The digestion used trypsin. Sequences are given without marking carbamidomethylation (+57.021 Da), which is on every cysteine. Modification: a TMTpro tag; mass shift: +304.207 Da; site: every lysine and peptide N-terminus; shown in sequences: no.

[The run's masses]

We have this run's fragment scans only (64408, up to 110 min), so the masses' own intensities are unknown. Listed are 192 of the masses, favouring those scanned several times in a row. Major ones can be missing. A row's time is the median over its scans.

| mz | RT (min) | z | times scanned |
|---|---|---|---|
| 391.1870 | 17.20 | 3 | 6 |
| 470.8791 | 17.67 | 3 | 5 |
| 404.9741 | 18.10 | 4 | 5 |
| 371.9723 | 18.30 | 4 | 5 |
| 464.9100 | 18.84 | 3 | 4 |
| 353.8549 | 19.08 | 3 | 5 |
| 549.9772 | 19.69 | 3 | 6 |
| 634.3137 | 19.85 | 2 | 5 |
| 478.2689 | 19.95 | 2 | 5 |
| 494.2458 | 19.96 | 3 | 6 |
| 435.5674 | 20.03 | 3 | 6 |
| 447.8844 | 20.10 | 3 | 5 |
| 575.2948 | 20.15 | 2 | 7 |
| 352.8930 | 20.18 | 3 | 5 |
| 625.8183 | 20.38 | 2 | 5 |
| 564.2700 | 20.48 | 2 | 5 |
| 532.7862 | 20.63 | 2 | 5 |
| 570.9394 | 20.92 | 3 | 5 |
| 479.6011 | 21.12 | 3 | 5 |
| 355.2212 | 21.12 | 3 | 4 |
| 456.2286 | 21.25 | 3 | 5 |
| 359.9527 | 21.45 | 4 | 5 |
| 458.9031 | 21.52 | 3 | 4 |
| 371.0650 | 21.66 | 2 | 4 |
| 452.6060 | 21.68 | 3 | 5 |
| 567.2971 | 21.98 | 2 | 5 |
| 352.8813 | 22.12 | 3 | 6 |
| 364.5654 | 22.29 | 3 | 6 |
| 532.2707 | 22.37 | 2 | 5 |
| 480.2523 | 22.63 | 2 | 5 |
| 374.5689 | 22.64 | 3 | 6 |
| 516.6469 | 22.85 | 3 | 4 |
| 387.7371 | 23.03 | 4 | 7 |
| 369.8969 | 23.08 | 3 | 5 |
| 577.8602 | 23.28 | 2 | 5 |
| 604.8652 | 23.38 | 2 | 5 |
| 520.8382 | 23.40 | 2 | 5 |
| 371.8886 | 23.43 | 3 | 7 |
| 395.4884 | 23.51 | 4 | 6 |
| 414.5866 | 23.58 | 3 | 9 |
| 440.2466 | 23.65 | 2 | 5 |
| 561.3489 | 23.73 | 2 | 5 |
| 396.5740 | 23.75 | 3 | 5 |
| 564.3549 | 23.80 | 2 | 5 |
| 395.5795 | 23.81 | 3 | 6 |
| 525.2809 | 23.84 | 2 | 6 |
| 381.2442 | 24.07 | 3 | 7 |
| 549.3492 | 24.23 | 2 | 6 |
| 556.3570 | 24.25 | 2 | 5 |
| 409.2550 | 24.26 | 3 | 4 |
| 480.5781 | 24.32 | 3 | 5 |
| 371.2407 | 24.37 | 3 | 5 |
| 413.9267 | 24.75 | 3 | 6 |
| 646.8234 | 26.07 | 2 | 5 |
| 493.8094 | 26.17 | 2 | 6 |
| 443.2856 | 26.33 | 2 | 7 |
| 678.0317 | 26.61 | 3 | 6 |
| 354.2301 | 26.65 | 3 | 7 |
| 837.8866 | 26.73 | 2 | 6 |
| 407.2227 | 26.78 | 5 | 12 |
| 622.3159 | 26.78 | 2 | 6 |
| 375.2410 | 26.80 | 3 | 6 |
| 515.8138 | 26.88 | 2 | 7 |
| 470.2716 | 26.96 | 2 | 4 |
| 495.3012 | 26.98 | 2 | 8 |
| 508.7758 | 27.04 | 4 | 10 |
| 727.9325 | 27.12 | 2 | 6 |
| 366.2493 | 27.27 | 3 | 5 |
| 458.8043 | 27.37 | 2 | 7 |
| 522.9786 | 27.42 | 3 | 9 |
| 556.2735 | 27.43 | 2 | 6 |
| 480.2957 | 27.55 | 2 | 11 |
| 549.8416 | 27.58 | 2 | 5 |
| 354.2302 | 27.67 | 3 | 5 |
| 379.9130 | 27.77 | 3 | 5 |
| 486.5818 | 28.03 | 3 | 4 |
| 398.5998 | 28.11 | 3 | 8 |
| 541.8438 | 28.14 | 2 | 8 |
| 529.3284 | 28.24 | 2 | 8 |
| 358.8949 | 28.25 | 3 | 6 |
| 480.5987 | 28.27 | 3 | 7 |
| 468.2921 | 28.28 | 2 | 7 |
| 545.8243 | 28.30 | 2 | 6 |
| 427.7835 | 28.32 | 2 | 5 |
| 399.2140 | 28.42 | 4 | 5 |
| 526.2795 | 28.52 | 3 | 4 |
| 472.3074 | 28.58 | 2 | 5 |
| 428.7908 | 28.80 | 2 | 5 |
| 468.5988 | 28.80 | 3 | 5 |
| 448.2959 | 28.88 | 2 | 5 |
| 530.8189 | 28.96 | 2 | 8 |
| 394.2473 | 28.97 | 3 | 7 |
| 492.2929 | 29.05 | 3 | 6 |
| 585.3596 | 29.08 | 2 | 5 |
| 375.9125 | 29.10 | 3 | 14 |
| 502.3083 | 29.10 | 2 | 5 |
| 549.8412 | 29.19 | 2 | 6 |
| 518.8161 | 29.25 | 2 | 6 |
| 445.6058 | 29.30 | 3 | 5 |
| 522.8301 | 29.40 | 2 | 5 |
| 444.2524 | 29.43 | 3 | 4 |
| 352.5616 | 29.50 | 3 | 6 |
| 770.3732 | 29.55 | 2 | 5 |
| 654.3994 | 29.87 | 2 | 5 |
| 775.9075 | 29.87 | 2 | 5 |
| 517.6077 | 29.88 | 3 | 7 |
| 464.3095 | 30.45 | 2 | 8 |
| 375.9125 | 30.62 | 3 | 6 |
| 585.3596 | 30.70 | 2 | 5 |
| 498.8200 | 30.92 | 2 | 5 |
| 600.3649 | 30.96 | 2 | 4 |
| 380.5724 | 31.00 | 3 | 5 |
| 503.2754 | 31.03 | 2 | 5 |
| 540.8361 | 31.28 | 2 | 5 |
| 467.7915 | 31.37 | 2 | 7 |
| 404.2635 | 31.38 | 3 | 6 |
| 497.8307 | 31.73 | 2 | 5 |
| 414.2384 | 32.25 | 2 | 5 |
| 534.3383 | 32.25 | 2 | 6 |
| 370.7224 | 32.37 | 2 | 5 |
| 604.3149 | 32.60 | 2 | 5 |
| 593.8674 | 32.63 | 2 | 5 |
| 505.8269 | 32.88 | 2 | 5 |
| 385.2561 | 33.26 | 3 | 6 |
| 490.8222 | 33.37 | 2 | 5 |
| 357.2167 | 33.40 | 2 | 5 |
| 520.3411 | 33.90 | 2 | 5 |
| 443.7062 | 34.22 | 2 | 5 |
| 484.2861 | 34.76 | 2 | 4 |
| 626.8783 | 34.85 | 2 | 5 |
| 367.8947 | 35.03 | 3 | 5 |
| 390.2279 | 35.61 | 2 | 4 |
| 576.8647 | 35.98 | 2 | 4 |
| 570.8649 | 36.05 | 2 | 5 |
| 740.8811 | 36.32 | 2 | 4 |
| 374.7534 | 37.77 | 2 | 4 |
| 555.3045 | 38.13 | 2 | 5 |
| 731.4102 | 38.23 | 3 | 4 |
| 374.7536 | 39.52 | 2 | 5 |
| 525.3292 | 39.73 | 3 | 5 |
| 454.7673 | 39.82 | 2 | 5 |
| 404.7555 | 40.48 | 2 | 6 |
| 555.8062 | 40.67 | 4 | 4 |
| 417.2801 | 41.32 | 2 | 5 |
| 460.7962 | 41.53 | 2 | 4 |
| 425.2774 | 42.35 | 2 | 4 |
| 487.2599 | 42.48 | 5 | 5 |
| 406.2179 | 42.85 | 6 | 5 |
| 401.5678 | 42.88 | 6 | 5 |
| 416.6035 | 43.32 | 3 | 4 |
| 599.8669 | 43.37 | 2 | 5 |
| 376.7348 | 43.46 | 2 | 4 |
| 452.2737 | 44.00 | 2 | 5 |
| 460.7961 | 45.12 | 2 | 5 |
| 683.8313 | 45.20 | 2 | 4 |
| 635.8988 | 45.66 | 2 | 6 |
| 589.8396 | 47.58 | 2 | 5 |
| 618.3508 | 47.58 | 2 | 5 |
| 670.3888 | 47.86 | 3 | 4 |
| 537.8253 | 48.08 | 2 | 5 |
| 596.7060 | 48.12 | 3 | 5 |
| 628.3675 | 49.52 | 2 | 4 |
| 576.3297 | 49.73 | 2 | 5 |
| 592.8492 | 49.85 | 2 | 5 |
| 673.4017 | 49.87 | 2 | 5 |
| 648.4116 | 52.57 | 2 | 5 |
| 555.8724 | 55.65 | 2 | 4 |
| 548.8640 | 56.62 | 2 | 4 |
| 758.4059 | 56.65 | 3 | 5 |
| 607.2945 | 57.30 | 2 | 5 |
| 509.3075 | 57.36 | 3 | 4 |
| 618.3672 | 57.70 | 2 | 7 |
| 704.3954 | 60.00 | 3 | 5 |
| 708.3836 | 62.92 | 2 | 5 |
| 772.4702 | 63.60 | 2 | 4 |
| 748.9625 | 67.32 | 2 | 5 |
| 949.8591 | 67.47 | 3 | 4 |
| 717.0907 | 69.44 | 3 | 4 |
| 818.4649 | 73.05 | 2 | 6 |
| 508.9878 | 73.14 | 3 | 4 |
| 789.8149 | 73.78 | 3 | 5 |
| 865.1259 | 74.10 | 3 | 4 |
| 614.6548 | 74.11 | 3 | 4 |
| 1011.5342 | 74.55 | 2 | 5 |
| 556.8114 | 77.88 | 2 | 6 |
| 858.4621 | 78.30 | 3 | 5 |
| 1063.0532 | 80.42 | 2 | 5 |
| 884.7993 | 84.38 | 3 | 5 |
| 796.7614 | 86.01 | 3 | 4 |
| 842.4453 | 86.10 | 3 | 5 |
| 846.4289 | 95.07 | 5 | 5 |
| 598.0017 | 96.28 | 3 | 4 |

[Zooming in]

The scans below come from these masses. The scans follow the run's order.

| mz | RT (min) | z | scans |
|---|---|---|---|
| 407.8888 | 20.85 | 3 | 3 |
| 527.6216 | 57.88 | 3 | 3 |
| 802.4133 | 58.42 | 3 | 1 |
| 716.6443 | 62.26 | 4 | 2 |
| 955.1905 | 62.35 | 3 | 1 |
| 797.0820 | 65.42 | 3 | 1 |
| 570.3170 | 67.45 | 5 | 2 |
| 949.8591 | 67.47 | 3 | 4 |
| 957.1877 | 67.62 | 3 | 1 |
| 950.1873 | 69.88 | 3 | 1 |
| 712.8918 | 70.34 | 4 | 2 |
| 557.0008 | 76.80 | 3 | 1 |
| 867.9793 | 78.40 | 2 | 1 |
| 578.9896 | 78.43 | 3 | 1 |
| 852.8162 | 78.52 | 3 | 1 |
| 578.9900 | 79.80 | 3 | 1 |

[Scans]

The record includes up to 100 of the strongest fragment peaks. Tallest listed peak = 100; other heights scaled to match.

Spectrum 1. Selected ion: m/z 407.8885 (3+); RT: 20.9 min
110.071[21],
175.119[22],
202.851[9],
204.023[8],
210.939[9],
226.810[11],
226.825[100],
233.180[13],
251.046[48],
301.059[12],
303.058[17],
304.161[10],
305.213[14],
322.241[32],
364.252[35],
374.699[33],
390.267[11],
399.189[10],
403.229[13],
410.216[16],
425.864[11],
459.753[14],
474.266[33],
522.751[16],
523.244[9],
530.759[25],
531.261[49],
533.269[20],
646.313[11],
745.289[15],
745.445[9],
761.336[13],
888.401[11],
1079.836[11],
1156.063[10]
Top hit: RDGDAVER
Match confidence: secure, 99%
Other possibilities: none in contention
Fragment ions: 175.119 -> y1, 304.161 -> y2, 305.213 -> tag ion, 374.699 -> b4^2, 403.229 -> y3, 410.216 -> b5^2, 459.753 -> b6^2, 474.266 -> y4, 646.313 -> y6, 761.336 -> y7

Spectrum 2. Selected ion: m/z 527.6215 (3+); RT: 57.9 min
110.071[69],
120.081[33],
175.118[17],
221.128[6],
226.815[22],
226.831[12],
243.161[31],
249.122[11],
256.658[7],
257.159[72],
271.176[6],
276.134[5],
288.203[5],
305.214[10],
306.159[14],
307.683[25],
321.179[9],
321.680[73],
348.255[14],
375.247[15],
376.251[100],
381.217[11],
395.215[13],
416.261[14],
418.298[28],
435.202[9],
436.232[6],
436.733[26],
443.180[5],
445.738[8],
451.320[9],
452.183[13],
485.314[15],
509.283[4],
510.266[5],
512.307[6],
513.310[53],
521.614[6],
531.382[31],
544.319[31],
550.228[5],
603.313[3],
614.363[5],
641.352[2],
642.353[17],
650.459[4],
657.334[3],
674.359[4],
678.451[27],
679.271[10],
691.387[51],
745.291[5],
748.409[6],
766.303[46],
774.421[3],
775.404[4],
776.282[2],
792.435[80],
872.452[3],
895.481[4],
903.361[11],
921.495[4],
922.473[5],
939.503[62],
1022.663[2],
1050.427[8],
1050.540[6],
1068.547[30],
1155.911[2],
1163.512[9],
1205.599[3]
Top hit: AHEFTFQQLR
Match confidence: secure, 99%
Other possibilities: none in contention
Fragment ions: 110.071 -> immonium H, 120.081 -> immonium F, 175.118 -> y1, 221.128 -> int FT-CO, 249.122 -> int FT, 257.159 -> b2^2, 271.176 -> y2-NH3, 276.134 -> int FQ, 288.203 -> y2, 305.214 -> tag ion, 321.680 -> b3^2, 348.255 -> a1, 376.251 -> b1, 395.215 -> b4^2, 416.261 -> y3, 436.733 -> b5-H2O^2, 445.738 -> b5^2, 485.314 -> a2, 510.266 -> b6-H2O^2, 513.310 -> b2, 521.614 -> prec-H2O^3, 544.319 -> y4, 614.363 -> a3, 642.353 -> b3, 674.359 -> y5-NH3, 691.387 -> y5, 774.421 -> y6-H2O, 775.404 -> y6-NH3, 792.435 -> y6, 872.452 -> b5-H2O, 921.495 -> y7-H2O, 922.473 -> y7-NH3, 939.503 -> y7, 1050.540 -> y8-H2O, 1068.547 -> y8, 1205.599 -> y9
Likely co-fragmented peptide: IIFHSEDEMR, charge 3, m/z 527.61; its peaks: 306.159 -> y2, 435.202 -> y3, 531.382 -> b2, 550.228 -> y4, 678.451 -> b3, 679.271 -> y5, 766.303 -> y6, 903.361 -> y7, 1050.427 -> y8, 1163.512 -> y9

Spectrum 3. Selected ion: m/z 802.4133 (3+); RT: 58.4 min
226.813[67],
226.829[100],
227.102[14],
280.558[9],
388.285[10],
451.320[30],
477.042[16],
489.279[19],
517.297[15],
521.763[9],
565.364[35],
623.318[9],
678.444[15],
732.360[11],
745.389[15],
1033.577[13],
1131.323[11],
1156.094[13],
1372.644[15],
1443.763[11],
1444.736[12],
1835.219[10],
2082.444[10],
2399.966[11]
Top hit: M[Oxidation]NGFSVNSTNPEEINK
Match confidence: probable, 90%
Other possibilities: none in contention
Fragment ions: 451.320 -> y1, 517.297 -> y6^2, 565.364 -> y2, 623.318 -> b3, 678.444 -> y3, 1033.577 -> y6, 1372.644 -> b10

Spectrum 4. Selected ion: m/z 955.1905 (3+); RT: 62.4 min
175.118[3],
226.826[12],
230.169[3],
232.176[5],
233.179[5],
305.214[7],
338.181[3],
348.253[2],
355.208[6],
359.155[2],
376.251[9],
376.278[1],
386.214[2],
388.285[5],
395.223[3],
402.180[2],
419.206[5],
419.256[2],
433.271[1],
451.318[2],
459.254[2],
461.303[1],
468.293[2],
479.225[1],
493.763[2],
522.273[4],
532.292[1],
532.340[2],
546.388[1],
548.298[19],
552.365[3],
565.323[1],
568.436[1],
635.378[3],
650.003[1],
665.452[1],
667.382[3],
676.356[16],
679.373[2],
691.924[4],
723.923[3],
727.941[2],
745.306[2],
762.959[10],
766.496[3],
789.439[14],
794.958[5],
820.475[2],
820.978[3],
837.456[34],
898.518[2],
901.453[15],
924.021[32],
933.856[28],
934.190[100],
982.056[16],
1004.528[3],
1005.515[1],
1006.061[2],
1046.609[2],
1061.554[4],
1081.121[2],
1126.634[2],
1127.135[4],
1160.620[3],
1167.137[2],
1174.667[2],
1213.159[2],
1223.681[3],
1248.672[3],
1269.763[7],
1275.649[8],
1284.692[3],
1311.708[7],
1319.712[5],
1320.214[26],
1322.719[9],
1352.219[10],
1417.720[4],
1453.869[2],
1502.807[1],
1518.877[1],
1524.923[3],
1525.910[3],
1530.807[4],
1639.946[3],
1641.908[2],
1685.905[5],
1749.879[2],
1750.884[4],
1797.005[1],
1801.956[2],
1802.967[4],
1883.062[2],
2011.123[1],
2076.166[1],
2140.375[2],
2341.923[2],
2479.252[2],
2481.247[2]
Top hit: AGDQIQSGVDAAIKPGNTLPM[Oxidation]R
Match confidence: secure, 99%
Other possibilities: none in contention
Fragment ions: 175.118 -> y1, 305.214 -> tag ion, 348.253 -> a1, 355.208 -> y3-CH4SO, 359.155 -> int SGVD, 376.251 -> b1, 402.180 -> y3-NH3, 419.206 -> y3, 433.271 -> b2, 468.293 -> y4-CH4SO, 532.292 -> y4, 548.298 -> b3, 635.378 -> y9-CH4SO^2, 667.382 -> y9^2, 676.356 -> b4, 691.924 -> y10-CH4SO^2, 723.923 -> y10^2, 762.959 -> y12-CH4SO^2, 789.439 -> b5, 794.958 -> y12^2, 837.456 -> y8-CH4SO, 901.453 -> y8, 933.856 -> prec-CH4SO^3, 982.056 -> b14^2, 1004.528 -> b7, 1061.554 -> b8, 1160.620 -> b9, 1269.763 -> y9-CH4SO, 1275.649 -> b10, 1417.720 -> b12, 1453.869 -> y11-CH4SO, 1502.807 -> a13, 1524.923 -> y12-CH4SO, 1530.807 -> b13, 1639.946 -> y13-CH4SO, 1883.062 -> y16-CH4SO, 2011.123 -> y17-CH4SO

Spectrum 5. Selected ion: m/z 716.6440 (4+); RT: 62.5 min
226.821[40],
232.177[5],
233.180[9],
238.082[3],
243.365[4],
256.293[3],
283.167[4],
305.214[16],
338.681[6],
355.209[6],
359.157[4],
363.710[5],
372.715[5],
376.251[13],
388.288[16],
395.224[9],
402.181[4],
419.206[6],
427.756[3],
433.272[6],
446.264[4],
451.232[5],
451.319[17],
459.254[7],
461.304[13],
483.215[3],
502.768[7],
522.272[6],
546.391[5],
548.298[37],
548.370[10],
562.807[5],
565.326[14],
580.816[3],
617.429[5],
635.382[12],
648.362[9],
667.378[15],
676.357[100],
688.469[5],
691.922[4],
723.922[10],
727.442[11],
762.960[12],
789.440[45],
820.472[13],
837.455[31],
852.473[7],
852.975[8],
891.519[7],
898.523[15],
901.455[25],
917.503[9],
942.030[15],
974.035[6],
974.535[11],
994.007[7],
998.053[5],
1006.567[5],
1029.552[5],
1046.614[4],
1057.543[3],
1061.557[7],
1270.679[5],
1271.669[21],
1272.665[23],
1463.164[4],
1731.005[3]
The same neutral mass as scan 4, in a different charge state and at about the same time. Shared peaks include that scan's b3, b4, b5, b8, y3, y8, y9^2 and y10^2.
Top hit: AGDQIQSGVDAAIKPGNTLPM[Oxidation]R
Match confidence: secure, 99%
Other possibilities: none in contention
Fragment ions: 305.214 -> tag ion, 355.209 -> y3-CH4SO, 359.157 -> int SGVD, 376.251 -> b1, 402.181 -> y3-NH3, 419.206 -> y3, 433.272 -> b2, 451.232 -> y8^2, 548.298 -> b3, 617.429 -> int AIK, 635.382 -> y9-CH4SO^2, 648.362 -> a4, 667.378 -> y9^2, 676.357 -> b4, 688.469 -> int AAIK, 691.922 -> y10-CH4SO^2, 723.922 -> y10^2, 789.440 -> b5, 820.472 -> y13-CH4SO^2, 837.455 -> y8-CH4SO, 852.473 -> y13^2, 852.975 -> y13^2 iso1, 901.455 -> y8, 917.503 -> b6, 942.030 -> y16-CH4SO^2, 974.035 -> y16^2, 974.535 -> y16^2 iso1, 1029.552 -> y17-NH3^2, 1061.557 -> b8

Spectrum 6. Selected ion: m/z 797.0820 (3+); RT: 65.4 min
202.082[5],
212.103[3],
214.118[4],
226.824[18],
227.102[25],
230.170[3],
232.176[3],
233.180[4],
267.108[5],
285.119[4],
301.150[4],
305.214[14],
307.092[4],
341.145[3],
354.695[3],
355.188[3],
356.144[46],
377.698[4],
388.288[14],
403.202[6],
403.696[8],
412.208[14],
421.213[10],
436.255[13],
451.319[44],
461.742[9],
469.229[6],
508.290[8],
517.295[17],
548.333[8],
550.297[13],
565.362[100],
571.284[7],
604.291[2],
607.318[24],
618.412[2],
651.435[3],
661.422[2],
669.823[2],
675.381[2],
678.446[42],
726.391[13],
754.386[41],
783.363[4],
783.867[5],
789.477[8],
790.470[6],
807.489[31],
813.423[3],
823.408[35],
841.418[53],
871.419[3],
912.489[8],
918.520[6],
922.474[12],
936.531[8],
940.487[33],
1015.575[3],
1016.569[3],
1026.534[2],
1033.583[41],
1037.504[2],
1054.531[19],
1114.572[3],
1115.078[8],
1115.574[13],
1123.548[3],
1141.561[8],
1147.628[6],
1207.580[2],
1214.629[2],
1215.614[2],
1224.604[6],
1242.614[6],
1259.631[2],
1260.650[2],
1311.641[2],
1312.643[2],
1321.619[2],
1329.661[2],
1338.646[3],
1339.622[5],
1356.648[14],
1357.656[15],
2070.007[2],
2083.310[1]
Against scan 3, this peptide measures about 15.99 Da lighter. Shared peaks include that scan's y1, y2, y3, y6 and y6^2. Shifted by that mass: that scan's b3 to 607.318, b10 to 1356.648.
Top hit: MNGFSVNSTNPEEINK
Match confidence: secure, 99%
Other possibilities: none in contention
Fragment ions: 202.082 -> int NS, 212.103 -> int NP, 214.118 -> int VN, 227.102 -> int PE, 301.150 -> int SVN, 305.214 -> tag ion, 341.145 -> int NPE, 356.144 -> int PEE, 436.255 -> b1, 451.319 -> y1, 469.229 -> int PEEI, 508.290 -> y6-H2O^2, 517.295 -> y6^2, 548.333 -> y2-NH3, 550.297 -> b2, 565.362 -> y2, 607.318 -> b3, 661.422 -> y3-NH3, 678.446 -> y3, 726.391 -> a4, 754.386 -> b4, 789.477 -> y4-H2O, 807.489 -> y4, 813.423 -> a5, 823.408 -> b5-H2O, 841.418 -> b5, 912.489 -> a6, 918.520 -> y5-H2O, 922.474 -> b6-H2O, 936.531 -> y5, 940.487 -> b6, 1015.575 -> y6-H2O, 1016.569 -> y6-H2O iso1, 1026.534 -> a7, 1033.583 -> y6, 1037.504 -> b7-NH3, 1054.531 -> b7, 1123.548 -> b8-H2O, 1141.561 -> b8, 1147.628 -> y7, 1224.604 -> b9-H2O, 1242.614 -> b9, 1338.646 -> b10-H2O, 1339.622 -> b10-NH3, 1356.648 -> b10, 1357.656 -> b10 iso1

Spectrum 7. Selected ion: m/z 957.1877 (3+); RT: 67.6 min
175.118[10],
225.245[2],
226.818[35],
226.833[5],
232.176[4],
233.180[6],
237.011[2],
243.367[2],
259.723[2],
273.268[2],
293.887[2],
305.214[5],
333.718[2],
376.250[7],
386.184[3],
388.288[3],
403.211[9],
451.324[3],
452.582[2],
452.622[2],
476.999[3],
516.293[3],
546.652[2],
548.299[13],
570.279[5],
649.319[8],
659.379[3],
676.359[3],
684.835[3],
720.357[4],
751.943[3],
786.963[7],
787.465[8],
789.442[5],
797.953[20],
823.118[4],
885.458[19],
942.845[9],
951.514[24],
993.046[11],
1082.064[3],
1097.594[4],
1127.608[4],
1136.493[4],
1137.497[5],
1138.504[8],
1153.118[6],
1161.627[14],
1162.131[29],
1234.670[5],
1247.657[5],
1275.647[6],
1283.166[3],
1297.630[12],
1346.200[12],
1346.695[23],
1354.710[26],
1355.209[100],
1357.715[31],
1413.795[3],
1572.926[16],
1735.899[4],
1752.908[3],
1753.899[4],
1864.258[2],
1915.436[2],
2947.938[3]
Top hit: AGDQIQSGVDAAIKPGNTLPMR with a sodium ion in place of a proton (+21.982 Da); the site is not settled
Match confidence: uncertain, 40%
Other possibilities: none in contention
Fragment ions: 175.118 -> y1, 305.214 -> tag ion, 376.250 -> b1, 386.184 -> y3-NH3, 403.211 -> y3, 516.293 -> y4, 548.299 -> b3, 659.379 -> y9^2, 676.359 -> b4, 786.963 -> y12^2, 787.465 -> y12^2 iso1, 789.442 -> b5, 885.458 -> y8, 951.514 -> prec-NH3^3, 993.046 -> b14^2, 1097.594 -> y18^2, 1153.118 -> y19-NH3^2, 1161.627 -> y19^2, 1162.131 -> y19^2 iso1, 1247.657 -> y21^2, 1297.630 -> b10, 1572.926 -> y12

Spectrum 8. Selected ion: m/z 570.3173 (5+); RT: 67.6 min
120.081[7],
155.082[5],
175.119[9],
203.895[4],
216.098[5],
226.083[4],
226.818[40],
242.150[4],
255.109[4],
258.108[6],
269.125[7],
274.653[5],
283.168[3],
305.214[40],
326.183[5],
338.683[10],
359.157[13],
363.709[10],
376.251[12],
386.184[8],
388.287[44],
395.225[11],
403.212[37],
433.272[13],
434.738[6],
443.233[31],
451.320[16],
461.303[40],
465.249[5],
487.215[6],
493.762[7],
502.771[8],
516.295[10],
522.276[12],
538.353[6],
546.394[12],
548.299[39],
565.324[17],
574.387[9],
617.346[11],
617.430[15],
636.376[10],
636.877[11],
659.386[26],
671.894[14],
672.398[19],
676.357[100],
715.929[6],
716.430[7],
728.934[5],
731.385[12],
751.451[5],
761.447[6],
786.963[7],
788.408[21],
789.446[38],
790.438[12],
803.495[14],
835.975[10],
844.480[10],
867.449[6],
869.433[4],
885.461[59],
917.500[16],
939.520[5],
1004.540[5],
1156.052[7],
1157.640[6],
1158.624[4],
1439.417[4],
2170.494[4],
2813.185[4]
Compared with scan 5, the neutral mass is about 16.00 Da lighter. Recurring here: scan 5's b1, b2, b3, b4, b5 and b6. Shifted by that mass, divided by the ion's charge: scan 5's y3 to 403.212, y8 to 885.461, y8^2 to 443.233, y9^2 to 659.386, y10^2 to 715.929.
Top hit: AGDQIQSGVDAAIKPGNTLPMR
Match confidence: secure, 99%
Other possibilities: none in contention
Fragment ions: 155.082 -> int PG, 175.119 -> y1, 216.098 -> int QS, 242.150 -> int QI, 258.108 -> int DAA, 269.125 -> int PGN, 305.214 -> tag ion, 359.157 -> int SGVD, 376.251 -> b1, 386.184 -> y3-NH3, 403.212 -> y3, 433.272 -> b2, 443.233 -> y8^2, 516.295 -> y4, 546.394 -> int IK, 548.299 -> b3, 617.346 -> y5, 617.430 -> int AIK, 659.386 -> y9^2, 676.357 -> b4, 715.929 -> y10^2, 716.430 -> y10^2 iso1, 731.385 -> y6, 751.451 -> y11^2, 761.447 -> a5, 786.963 -> y12^2, 788.408 -> y7, 789.446 -> b5, 844.480 -> y13^2, 867.449 -> y8-H2O, 885.461 -> y8, 917.500 -> b6, 1004.540 -> b7, 1157.640 -> b18-H2O^2

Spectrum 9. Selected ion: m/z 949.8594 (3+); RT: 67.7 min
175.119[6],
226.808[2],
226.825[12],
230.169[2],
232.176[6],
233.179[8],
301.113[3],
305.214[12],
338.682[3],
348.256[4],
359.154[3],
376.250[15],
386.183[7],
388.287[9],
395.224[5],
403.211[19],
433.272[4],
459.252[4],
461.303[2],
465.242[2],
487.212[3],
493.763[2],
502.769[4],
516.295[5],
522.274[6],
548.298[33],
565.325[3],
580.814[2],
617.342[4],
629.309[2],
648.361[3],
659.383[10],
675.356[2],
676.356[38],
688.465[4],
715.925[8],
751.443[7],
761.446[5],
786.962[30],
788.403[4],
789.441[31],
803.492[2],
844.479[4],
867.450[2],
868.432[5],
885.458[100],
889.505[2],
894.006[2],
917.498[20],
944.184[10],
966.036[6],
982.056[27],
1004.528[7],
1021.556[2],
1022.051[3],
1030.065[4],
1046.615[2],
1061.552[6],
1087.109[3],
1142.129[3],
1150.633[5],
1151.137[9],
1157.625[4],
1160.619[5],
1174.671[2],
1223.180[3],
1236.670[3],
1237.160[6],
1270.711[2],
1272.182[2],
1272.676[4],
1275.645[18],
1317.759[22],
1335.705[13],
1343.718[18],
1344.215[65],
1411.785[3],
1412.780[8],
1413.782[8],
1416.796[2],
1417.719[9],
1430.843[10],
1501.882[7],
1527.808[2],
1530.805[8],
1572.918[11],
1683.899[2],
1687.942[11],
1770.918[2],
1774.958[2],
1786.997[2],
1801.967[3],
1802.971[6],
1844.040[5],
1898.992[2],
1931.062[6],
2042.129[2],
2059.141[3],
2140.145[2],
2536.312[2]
Same neutral mass as scan 8, in a different charge state and at about the same time. Recurring here: that scan's y5, y7, y8, y9^2, y10^2, y11^2, y12^2 and y13^2.
Top hit: AGDQIQSGVDAAIKPGNTLPMR
Match confidence: secure, 99%
Other possibilities: none in contention
Fragment ions: 175.119 -> y1, 301.113 -> int GDQ, 305.214 -> tag ion, 348.256 -> a1, 359.154 -> int SGVD, 376.250 -> b1, 386.183 -> y3-NH3, 403.211 -> y3, 433.272 -> b2, 516.295 -> y4, 548.298 -> b3, 617.342 -> y5, 648.361 -> a4, 659.383 -> y9^2, 676.356 -> b4, 688.465 -> int AAIK, 715.925 -> y10^2, 751.443 -> y11^2, 761.446 -> a5, 786.962 -> y12^2, 788.403 -> y7, 789.441 -> b5, 844.479 -> y13^2, 867.450 -> y8-H2O, 868.432 -> y8-NH3, 885.458 -> y8, 889.505 -> a6, 894.006 -> y14^2, 917.498 -> b6, 944.184 -> prec-NH3^3, 966.036 -> y16^2, 982.056 -> b14^2, 1004.528 -> b7, 1021.556 -> y17-NH3^2, 1022.051 -> y17-NH3^2 iso1, 1030.065 -> y17^2, 1061.552 -> b8, 1142.129 -> y19-NH3^2, 1150.633 -> y19^2, 1151.137 -> y19^2 iso1, 1157.625 -> b18-H2O^2, 1160.619 -> b9, 1223.180 -> b19^2, 1236.670 -> y21^2, 1275.645 -> b10, 1317.759 -> y9, 1417.719 -> b12, 1430.843 -> y10, 1501.882 -> y11, 1530.805 -> b13, 1572.918 -> y12, 1687.942 -> y13, 1786.997 -> y14, 1844.040 -> y15, 1931.062 -> y16, 2042.129 -> b15-H2O

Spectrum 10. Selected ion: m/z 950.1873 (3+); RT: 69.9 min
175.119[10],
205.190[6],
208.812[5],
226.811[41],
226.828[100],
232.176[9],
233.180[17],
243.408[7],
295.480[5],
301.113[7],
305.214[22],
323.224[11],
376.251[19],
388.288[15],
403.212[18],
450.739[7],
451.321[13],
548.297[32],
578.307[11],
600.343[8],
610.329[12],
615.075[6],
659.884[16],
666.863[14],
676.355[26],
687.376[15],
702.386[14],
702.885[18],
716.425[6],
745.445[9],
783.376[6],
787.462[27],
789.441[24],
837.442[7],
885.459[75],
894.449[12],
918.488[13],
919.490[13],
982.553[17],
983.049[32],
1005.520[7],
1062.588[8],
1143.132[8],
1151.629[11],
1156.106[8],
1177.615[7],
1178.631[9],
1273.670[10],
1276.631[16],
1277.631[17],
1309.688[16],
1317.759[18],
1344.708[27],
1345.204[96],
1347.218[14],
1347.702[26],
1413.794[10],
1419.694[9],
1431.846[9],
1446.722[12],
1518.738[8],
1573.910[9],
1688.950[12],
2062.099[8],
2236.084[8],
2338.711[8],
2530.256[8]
Relative to scan 9, the neutral mass is about 0.98 Da heavier. The peaks in common include that scan's b1, b3, b4, b5, y1, y3, y8 and y9. Shifted by that mass, divided by the ion's charge: that scan's b6 to 918.488, b7 to 1005.520, b10 to 1276.631, b14^2 to 982.553.
Top hit: AGDQIQ[Deamidated]SGVDAAIKPGNTLPMR
Match confidence: secure, 98%
Other possibilities: none in contention
Fragment ions: 175.119 -> y1, 301.113 -> int GDQ, 305.214 -> tag ion, 376.251 -> b1, 403.212 -> y3, 548.297 -> b3, 676.355 -> b4, 789.441 -> b5, 885.459 -> y8, 918.488 -> b6, 919.490 -> b6 iso1, 982.553 -> b14^2, 983.049 -> b14^2 iso1, 1005.520 -> b7, 1276.631 -> b10, 1277.631 -> b10 iso1, 1317.759 -> y9

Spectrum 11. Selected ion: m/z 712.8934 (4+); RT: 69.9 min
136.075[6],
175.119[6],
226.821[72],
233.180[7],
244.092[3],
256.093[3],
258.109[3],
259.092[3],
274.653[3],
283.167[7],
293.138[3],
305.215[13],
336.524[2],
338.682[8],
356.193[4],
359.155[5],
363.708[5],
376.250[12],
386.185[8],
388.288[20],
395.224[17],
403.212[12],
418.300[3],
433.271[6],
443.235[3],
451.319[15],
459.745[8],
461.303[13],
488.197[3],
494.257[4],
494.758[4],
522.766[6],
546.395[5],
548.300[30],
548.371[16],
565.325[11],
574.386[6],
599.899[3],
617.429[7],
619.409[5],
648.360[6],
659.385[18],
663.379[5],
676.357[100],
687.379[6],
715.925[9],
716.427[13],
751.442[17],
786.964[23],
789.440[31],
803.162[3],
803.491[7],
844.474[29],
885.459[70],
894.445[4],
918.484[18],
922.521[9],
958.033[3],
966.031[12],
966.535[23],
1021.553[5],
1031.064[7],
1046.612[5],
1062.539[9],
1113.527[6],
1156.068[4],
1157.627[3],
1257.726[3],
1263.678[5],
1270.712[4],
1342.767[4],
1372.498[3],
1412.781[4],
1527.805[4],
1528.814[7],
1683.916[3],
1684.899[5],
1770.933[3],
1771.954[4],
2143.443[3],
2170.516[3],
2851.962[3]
The same neutral mass as scan 10, at another charge and at about the same time. Shared peaks include scan 10's b1, b3, b4, b5, b6, y1, y3 and y8.
Top hit: AGDQIQ[Deamidated]SGVDAAIKPGNTLPMR
Match confidence: secure, 99%
Other possibilities: none in contention
Fragment ions: 175.119 -> y1, 244.092 -> int DQ, 258.109 -> int DAA, 305.215 -> tag ion, 359.155 -> int SGVD, 376.250 -> b1, 386.185 -> y3-NH3, 403.212 -> y3, 433.271 -> b2, 443.235 -> y8^2, 546.395 -> int IK, 548.300 -> b3, 617.429 -> int AIK, 648.360 -> a4, 659.385 -> y9^2, 676.357 -> b4, 687.379 -> y17^3, 715.925 -> y10^2, 716.427 -> y10^2 iso1, 751.442 -> y11^2, 786.964 -> y12^2, 789.440 -> b5, 844.474 -> y13^2, 885.459 -> y8, 918.484 -> b6, 922.521 -> y15^2, 966.031 -> y16^2, 966.535 -> y16^2 iso1, 1021.553 -> y17-H2O^2, 1031.064 -> b15^2, 1062.539 -> b8, 1263.678 -> b20-NH3^2

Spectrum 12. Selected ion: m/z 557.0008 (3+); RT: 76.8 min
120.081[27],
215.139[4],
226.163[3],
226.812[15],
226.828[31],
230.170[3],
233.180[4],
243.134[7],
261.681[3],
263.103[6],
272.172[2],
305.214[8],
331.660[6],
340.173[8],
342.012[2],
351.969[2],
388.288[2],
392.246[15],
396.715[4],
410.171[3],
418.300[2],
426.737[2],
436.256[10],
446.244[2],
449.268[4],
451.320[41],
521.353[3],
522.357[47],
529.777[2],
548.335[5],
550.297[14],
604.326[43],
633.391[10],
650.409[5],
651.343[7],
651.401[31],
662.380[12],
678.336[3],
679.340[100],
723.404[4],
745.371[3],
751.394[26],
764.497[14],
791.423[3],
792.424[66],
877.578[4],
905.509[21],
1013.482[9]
Top hit: MNEIILEAK
Match confidence: secure, 99%
Other possibilities: none in contention
Fragment ions: 215.139 -> int EI-CO, 226.163 -> y1^2, 243.134 -> int EI, 261.681 -> y2^2, 305.214 -> tag ion, 436.256 -> b1, 451.320 -> y1, 522.357 -> y2, 550.297 -> b2, 633.391 -> y3-H2O, 651.343 -> a3, 651.401 -> y3, 679.340 -> b3, 792.424 -> b4, 905.509 -> b5

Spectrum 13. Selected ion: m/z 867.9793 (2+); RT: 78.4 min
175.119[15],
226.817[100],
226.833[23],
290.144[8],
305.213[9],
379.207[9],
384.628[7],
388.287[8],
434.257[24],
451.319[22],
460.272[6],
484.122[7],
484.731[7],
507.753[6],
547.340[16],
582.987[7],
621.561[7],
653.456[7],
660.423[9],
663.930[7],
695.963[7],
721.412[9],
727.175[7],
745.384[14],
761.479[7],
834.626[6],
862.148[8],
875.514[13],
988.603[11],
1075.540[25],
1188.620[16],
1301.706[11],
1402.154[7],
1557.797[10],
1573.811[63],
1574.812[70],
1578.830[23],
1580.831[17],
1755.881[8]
Top hit: Q[Deamidated]ILTNIIQSEDR
Match confidence: secure, 99%
Other possibilities: none in contention
Fragment ions: 175.119 -> y1, 290.144 -> y2, 305.213 -> tag ion, 434.257 -> b1, 547.340 -> b2, 660.423 -> b3, 761.479 -> b4, 875.514 -> b5, 988.603 -> b6, 1075.540 -> y9, 1188.620 -> y10, 1301.706 -> y11

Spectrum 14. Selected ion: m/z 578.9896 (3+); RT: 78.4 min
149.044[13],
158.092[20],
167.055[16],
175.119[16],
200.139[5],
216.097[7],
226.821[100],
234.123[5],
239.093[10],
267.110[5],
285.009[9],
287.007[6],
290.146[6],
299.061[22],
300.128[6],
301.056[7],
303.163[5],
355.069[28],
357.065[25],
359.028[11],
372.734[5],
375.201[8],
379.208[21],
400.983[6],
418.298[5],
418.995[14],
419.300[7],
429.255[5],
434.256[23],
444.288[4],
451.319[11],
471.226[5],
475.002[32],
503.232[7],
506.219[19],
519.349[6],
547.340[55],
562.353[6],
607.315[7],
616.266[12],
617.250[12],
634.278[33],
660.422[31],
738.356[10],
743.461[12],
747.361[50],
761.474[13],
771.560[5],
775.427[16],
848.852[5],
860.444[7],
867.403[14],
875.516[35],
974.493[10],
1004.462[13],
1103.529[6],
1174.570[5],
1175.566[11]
Same neutral mass as scan 13, at another charge and at about the same time. The peaks in common include that scan's b1, b2, b3, b4, b5, y1 and y2.
Top hit: Q[Deamidated]ILTNIIQSEDR
Match confidence: secure, 99%
Other possibilities: none in contention
Fragment ions: 158.092 -> y1-NH3, 175.119 -> y1, 216.097 -> int TN, 290.146 -> y2, 434.256 -> b1, 506.219 -> y4, 519.349 -> a2, 547.340 -> b2, 616.266 -> y5-H2O, 617.250 -> y5-NH3, 634.278 -> y5, 660.422 -> b3, 743.461 -> b4-H2O, 747.361 -> y6, 761.474 -> b4, 860.444 -> y7, 875.516 -> b5, 974.493 -> y8

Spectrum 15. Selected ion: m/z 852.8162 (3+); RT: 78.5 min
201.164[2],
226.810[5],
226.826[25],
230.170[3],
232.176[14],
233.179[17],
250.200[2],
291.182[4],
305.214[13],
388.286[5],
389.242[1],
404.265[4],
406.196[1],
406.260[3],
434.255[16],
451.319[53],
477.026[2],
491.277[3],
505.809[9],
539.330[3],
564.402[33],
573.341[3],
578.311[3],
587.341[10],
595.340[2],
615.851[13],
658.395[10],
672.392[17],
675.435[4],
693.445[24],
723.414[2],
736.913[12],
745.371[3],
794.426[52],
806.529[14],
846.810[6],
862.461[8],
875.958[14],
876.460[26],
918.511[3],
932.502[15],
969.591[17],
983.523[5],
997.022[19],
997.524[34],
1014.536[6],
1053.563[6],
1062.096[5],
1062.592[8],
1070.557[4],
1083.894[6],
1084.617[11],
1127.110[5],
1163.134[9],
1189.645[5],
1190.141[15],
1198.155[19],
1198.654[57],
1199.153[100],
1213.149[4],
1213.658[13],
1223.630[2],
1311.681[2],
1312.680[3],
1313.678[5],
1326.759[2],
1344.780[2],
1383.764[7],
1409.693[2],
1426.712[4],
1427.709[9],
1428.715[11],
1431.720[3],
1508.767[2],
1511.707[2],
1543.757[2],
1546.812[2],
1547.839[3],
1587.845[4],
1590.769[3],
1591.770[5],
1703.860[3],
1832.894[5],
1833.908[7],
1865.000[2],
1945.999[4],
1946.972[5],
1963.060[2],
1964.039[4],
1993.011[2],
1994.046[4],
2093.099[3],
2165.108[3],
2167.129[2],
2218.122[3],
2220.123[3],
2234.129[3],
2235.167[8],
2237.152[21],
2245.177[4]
Top hit: EGSKYGIEDYLEIK
Match confidence: secure, 99%
Other possibilities: none in contention
Fragment ions: 305.214 -> tag ion, 406.196 -> int YLE, 406.260 -> a1, 434.255 -> b1, 451.319 -> y1, 491.277 -> b2, 505.809 -> b4^2, 564.402 -> y2, 578.311 -> b3, 587.341 -> b5^2, 615.851 -> b6^2, 672.392 -> b7^2, 675.435 -> y3-H2O, 693.445 -> y3, 736.913 -> b8^2, 794.426 -> b9^2, 806.529 -> y4, 846.810 -> prec-H2O^3, 875.958 -> b10^2, 876.460 -> b10^2 iso1, 932.502 -> b11^2, 969.591 -> y5, 997.022 -> b12^2, 997.524 -> b12^2 iso1, 1053.563 -> b13^2, 1062.096 -> y13^2, 1062.592 -> y13^2 iso1, 1084.617 -> y6, 1213.658 -> y7, 1383.764 -> y9, 1587.845 -> b9

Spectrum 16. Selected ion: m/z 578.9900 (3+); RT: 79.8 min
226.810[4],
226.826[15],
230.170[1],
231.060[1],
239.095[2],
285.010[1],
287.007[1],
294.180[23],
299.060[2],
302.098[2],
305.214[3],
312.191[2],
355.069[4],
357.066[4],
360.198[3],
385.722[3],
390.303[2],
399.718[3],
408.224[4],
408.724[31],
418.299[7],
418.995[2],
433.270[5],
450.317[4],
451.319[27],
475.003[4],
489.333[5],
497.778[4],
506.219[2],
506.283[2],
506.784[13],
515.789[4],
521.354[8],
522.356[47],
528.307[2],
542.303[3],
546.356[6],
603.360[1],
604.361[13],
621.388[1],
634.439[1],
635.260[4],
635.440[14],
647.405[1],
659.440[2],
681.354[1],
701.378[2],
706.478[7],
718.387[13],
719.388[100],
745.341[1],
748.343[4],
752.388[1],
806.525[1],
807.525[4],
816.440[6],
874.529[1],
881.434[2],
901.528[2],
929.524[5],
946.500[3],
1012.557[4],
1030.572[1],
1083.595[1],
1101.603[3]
Top hit: QILTNIIQ[Deamidated]SEDR
Match confidence: probable, 85%
Other possibilities: none in contention
Fragment ions: 305.214 -> tag ion, 433.270 -> b1, 506.219 -> y4, 546.356 -> b2, 635.260 -> y5, 659.440 -> b3, 748.343 -> y6, 874.529 -> b5

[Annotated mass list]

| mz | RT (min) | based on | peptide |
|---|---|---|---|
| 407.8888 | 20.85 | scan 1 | RDGDAVER |
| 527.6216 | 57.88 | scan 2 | AHEFTFQQLR |
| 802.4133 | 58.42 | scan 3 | M[Oxidation]NGFSVNSTNPEEINK |
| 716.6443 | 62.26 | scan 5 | AGDQIQSGVDAAIKPGNTLPM[Oxidation]R |
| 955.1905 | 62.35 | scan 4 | AGDQIQSGVDAAIKPGNTLPM[Oxidation]R |
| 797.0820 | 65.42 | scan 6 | MNGFSVNSTNPEEINK |
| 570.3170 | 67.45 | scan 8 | AGDQIQSGVDAAIKPGNTLPMR |
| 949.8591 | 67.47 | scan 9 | AGDQIQSGVDAAIKPGNTLPMR |
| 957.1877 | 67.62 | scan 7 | AGDQIQSGVDAAIKPGNTLPMR with a sodium ion in place of a proton (+21.982 Da); the site is not settled (only a guess) |
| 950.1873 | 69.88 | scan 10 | AGDQIQ[Deamidated]SGVDAAIKPGNTLPMR |
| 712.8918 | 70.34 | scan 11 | AGDQIQ[Deamidated]SGVDAAIKPGNTLPMR |
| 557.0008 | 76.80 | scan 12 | MNEIILEAK |
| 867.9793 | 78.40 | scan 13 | Q[Deamidated]ILTNIIQSEDR |
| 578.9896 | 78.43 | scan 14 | Q[Deamidated]ILTNIIQSEDR |
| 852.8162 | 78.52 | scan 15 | EGSKYGIEDYLEIK |
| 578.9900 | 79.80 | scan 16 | QILTNIIQ[Deamidated]SEDR |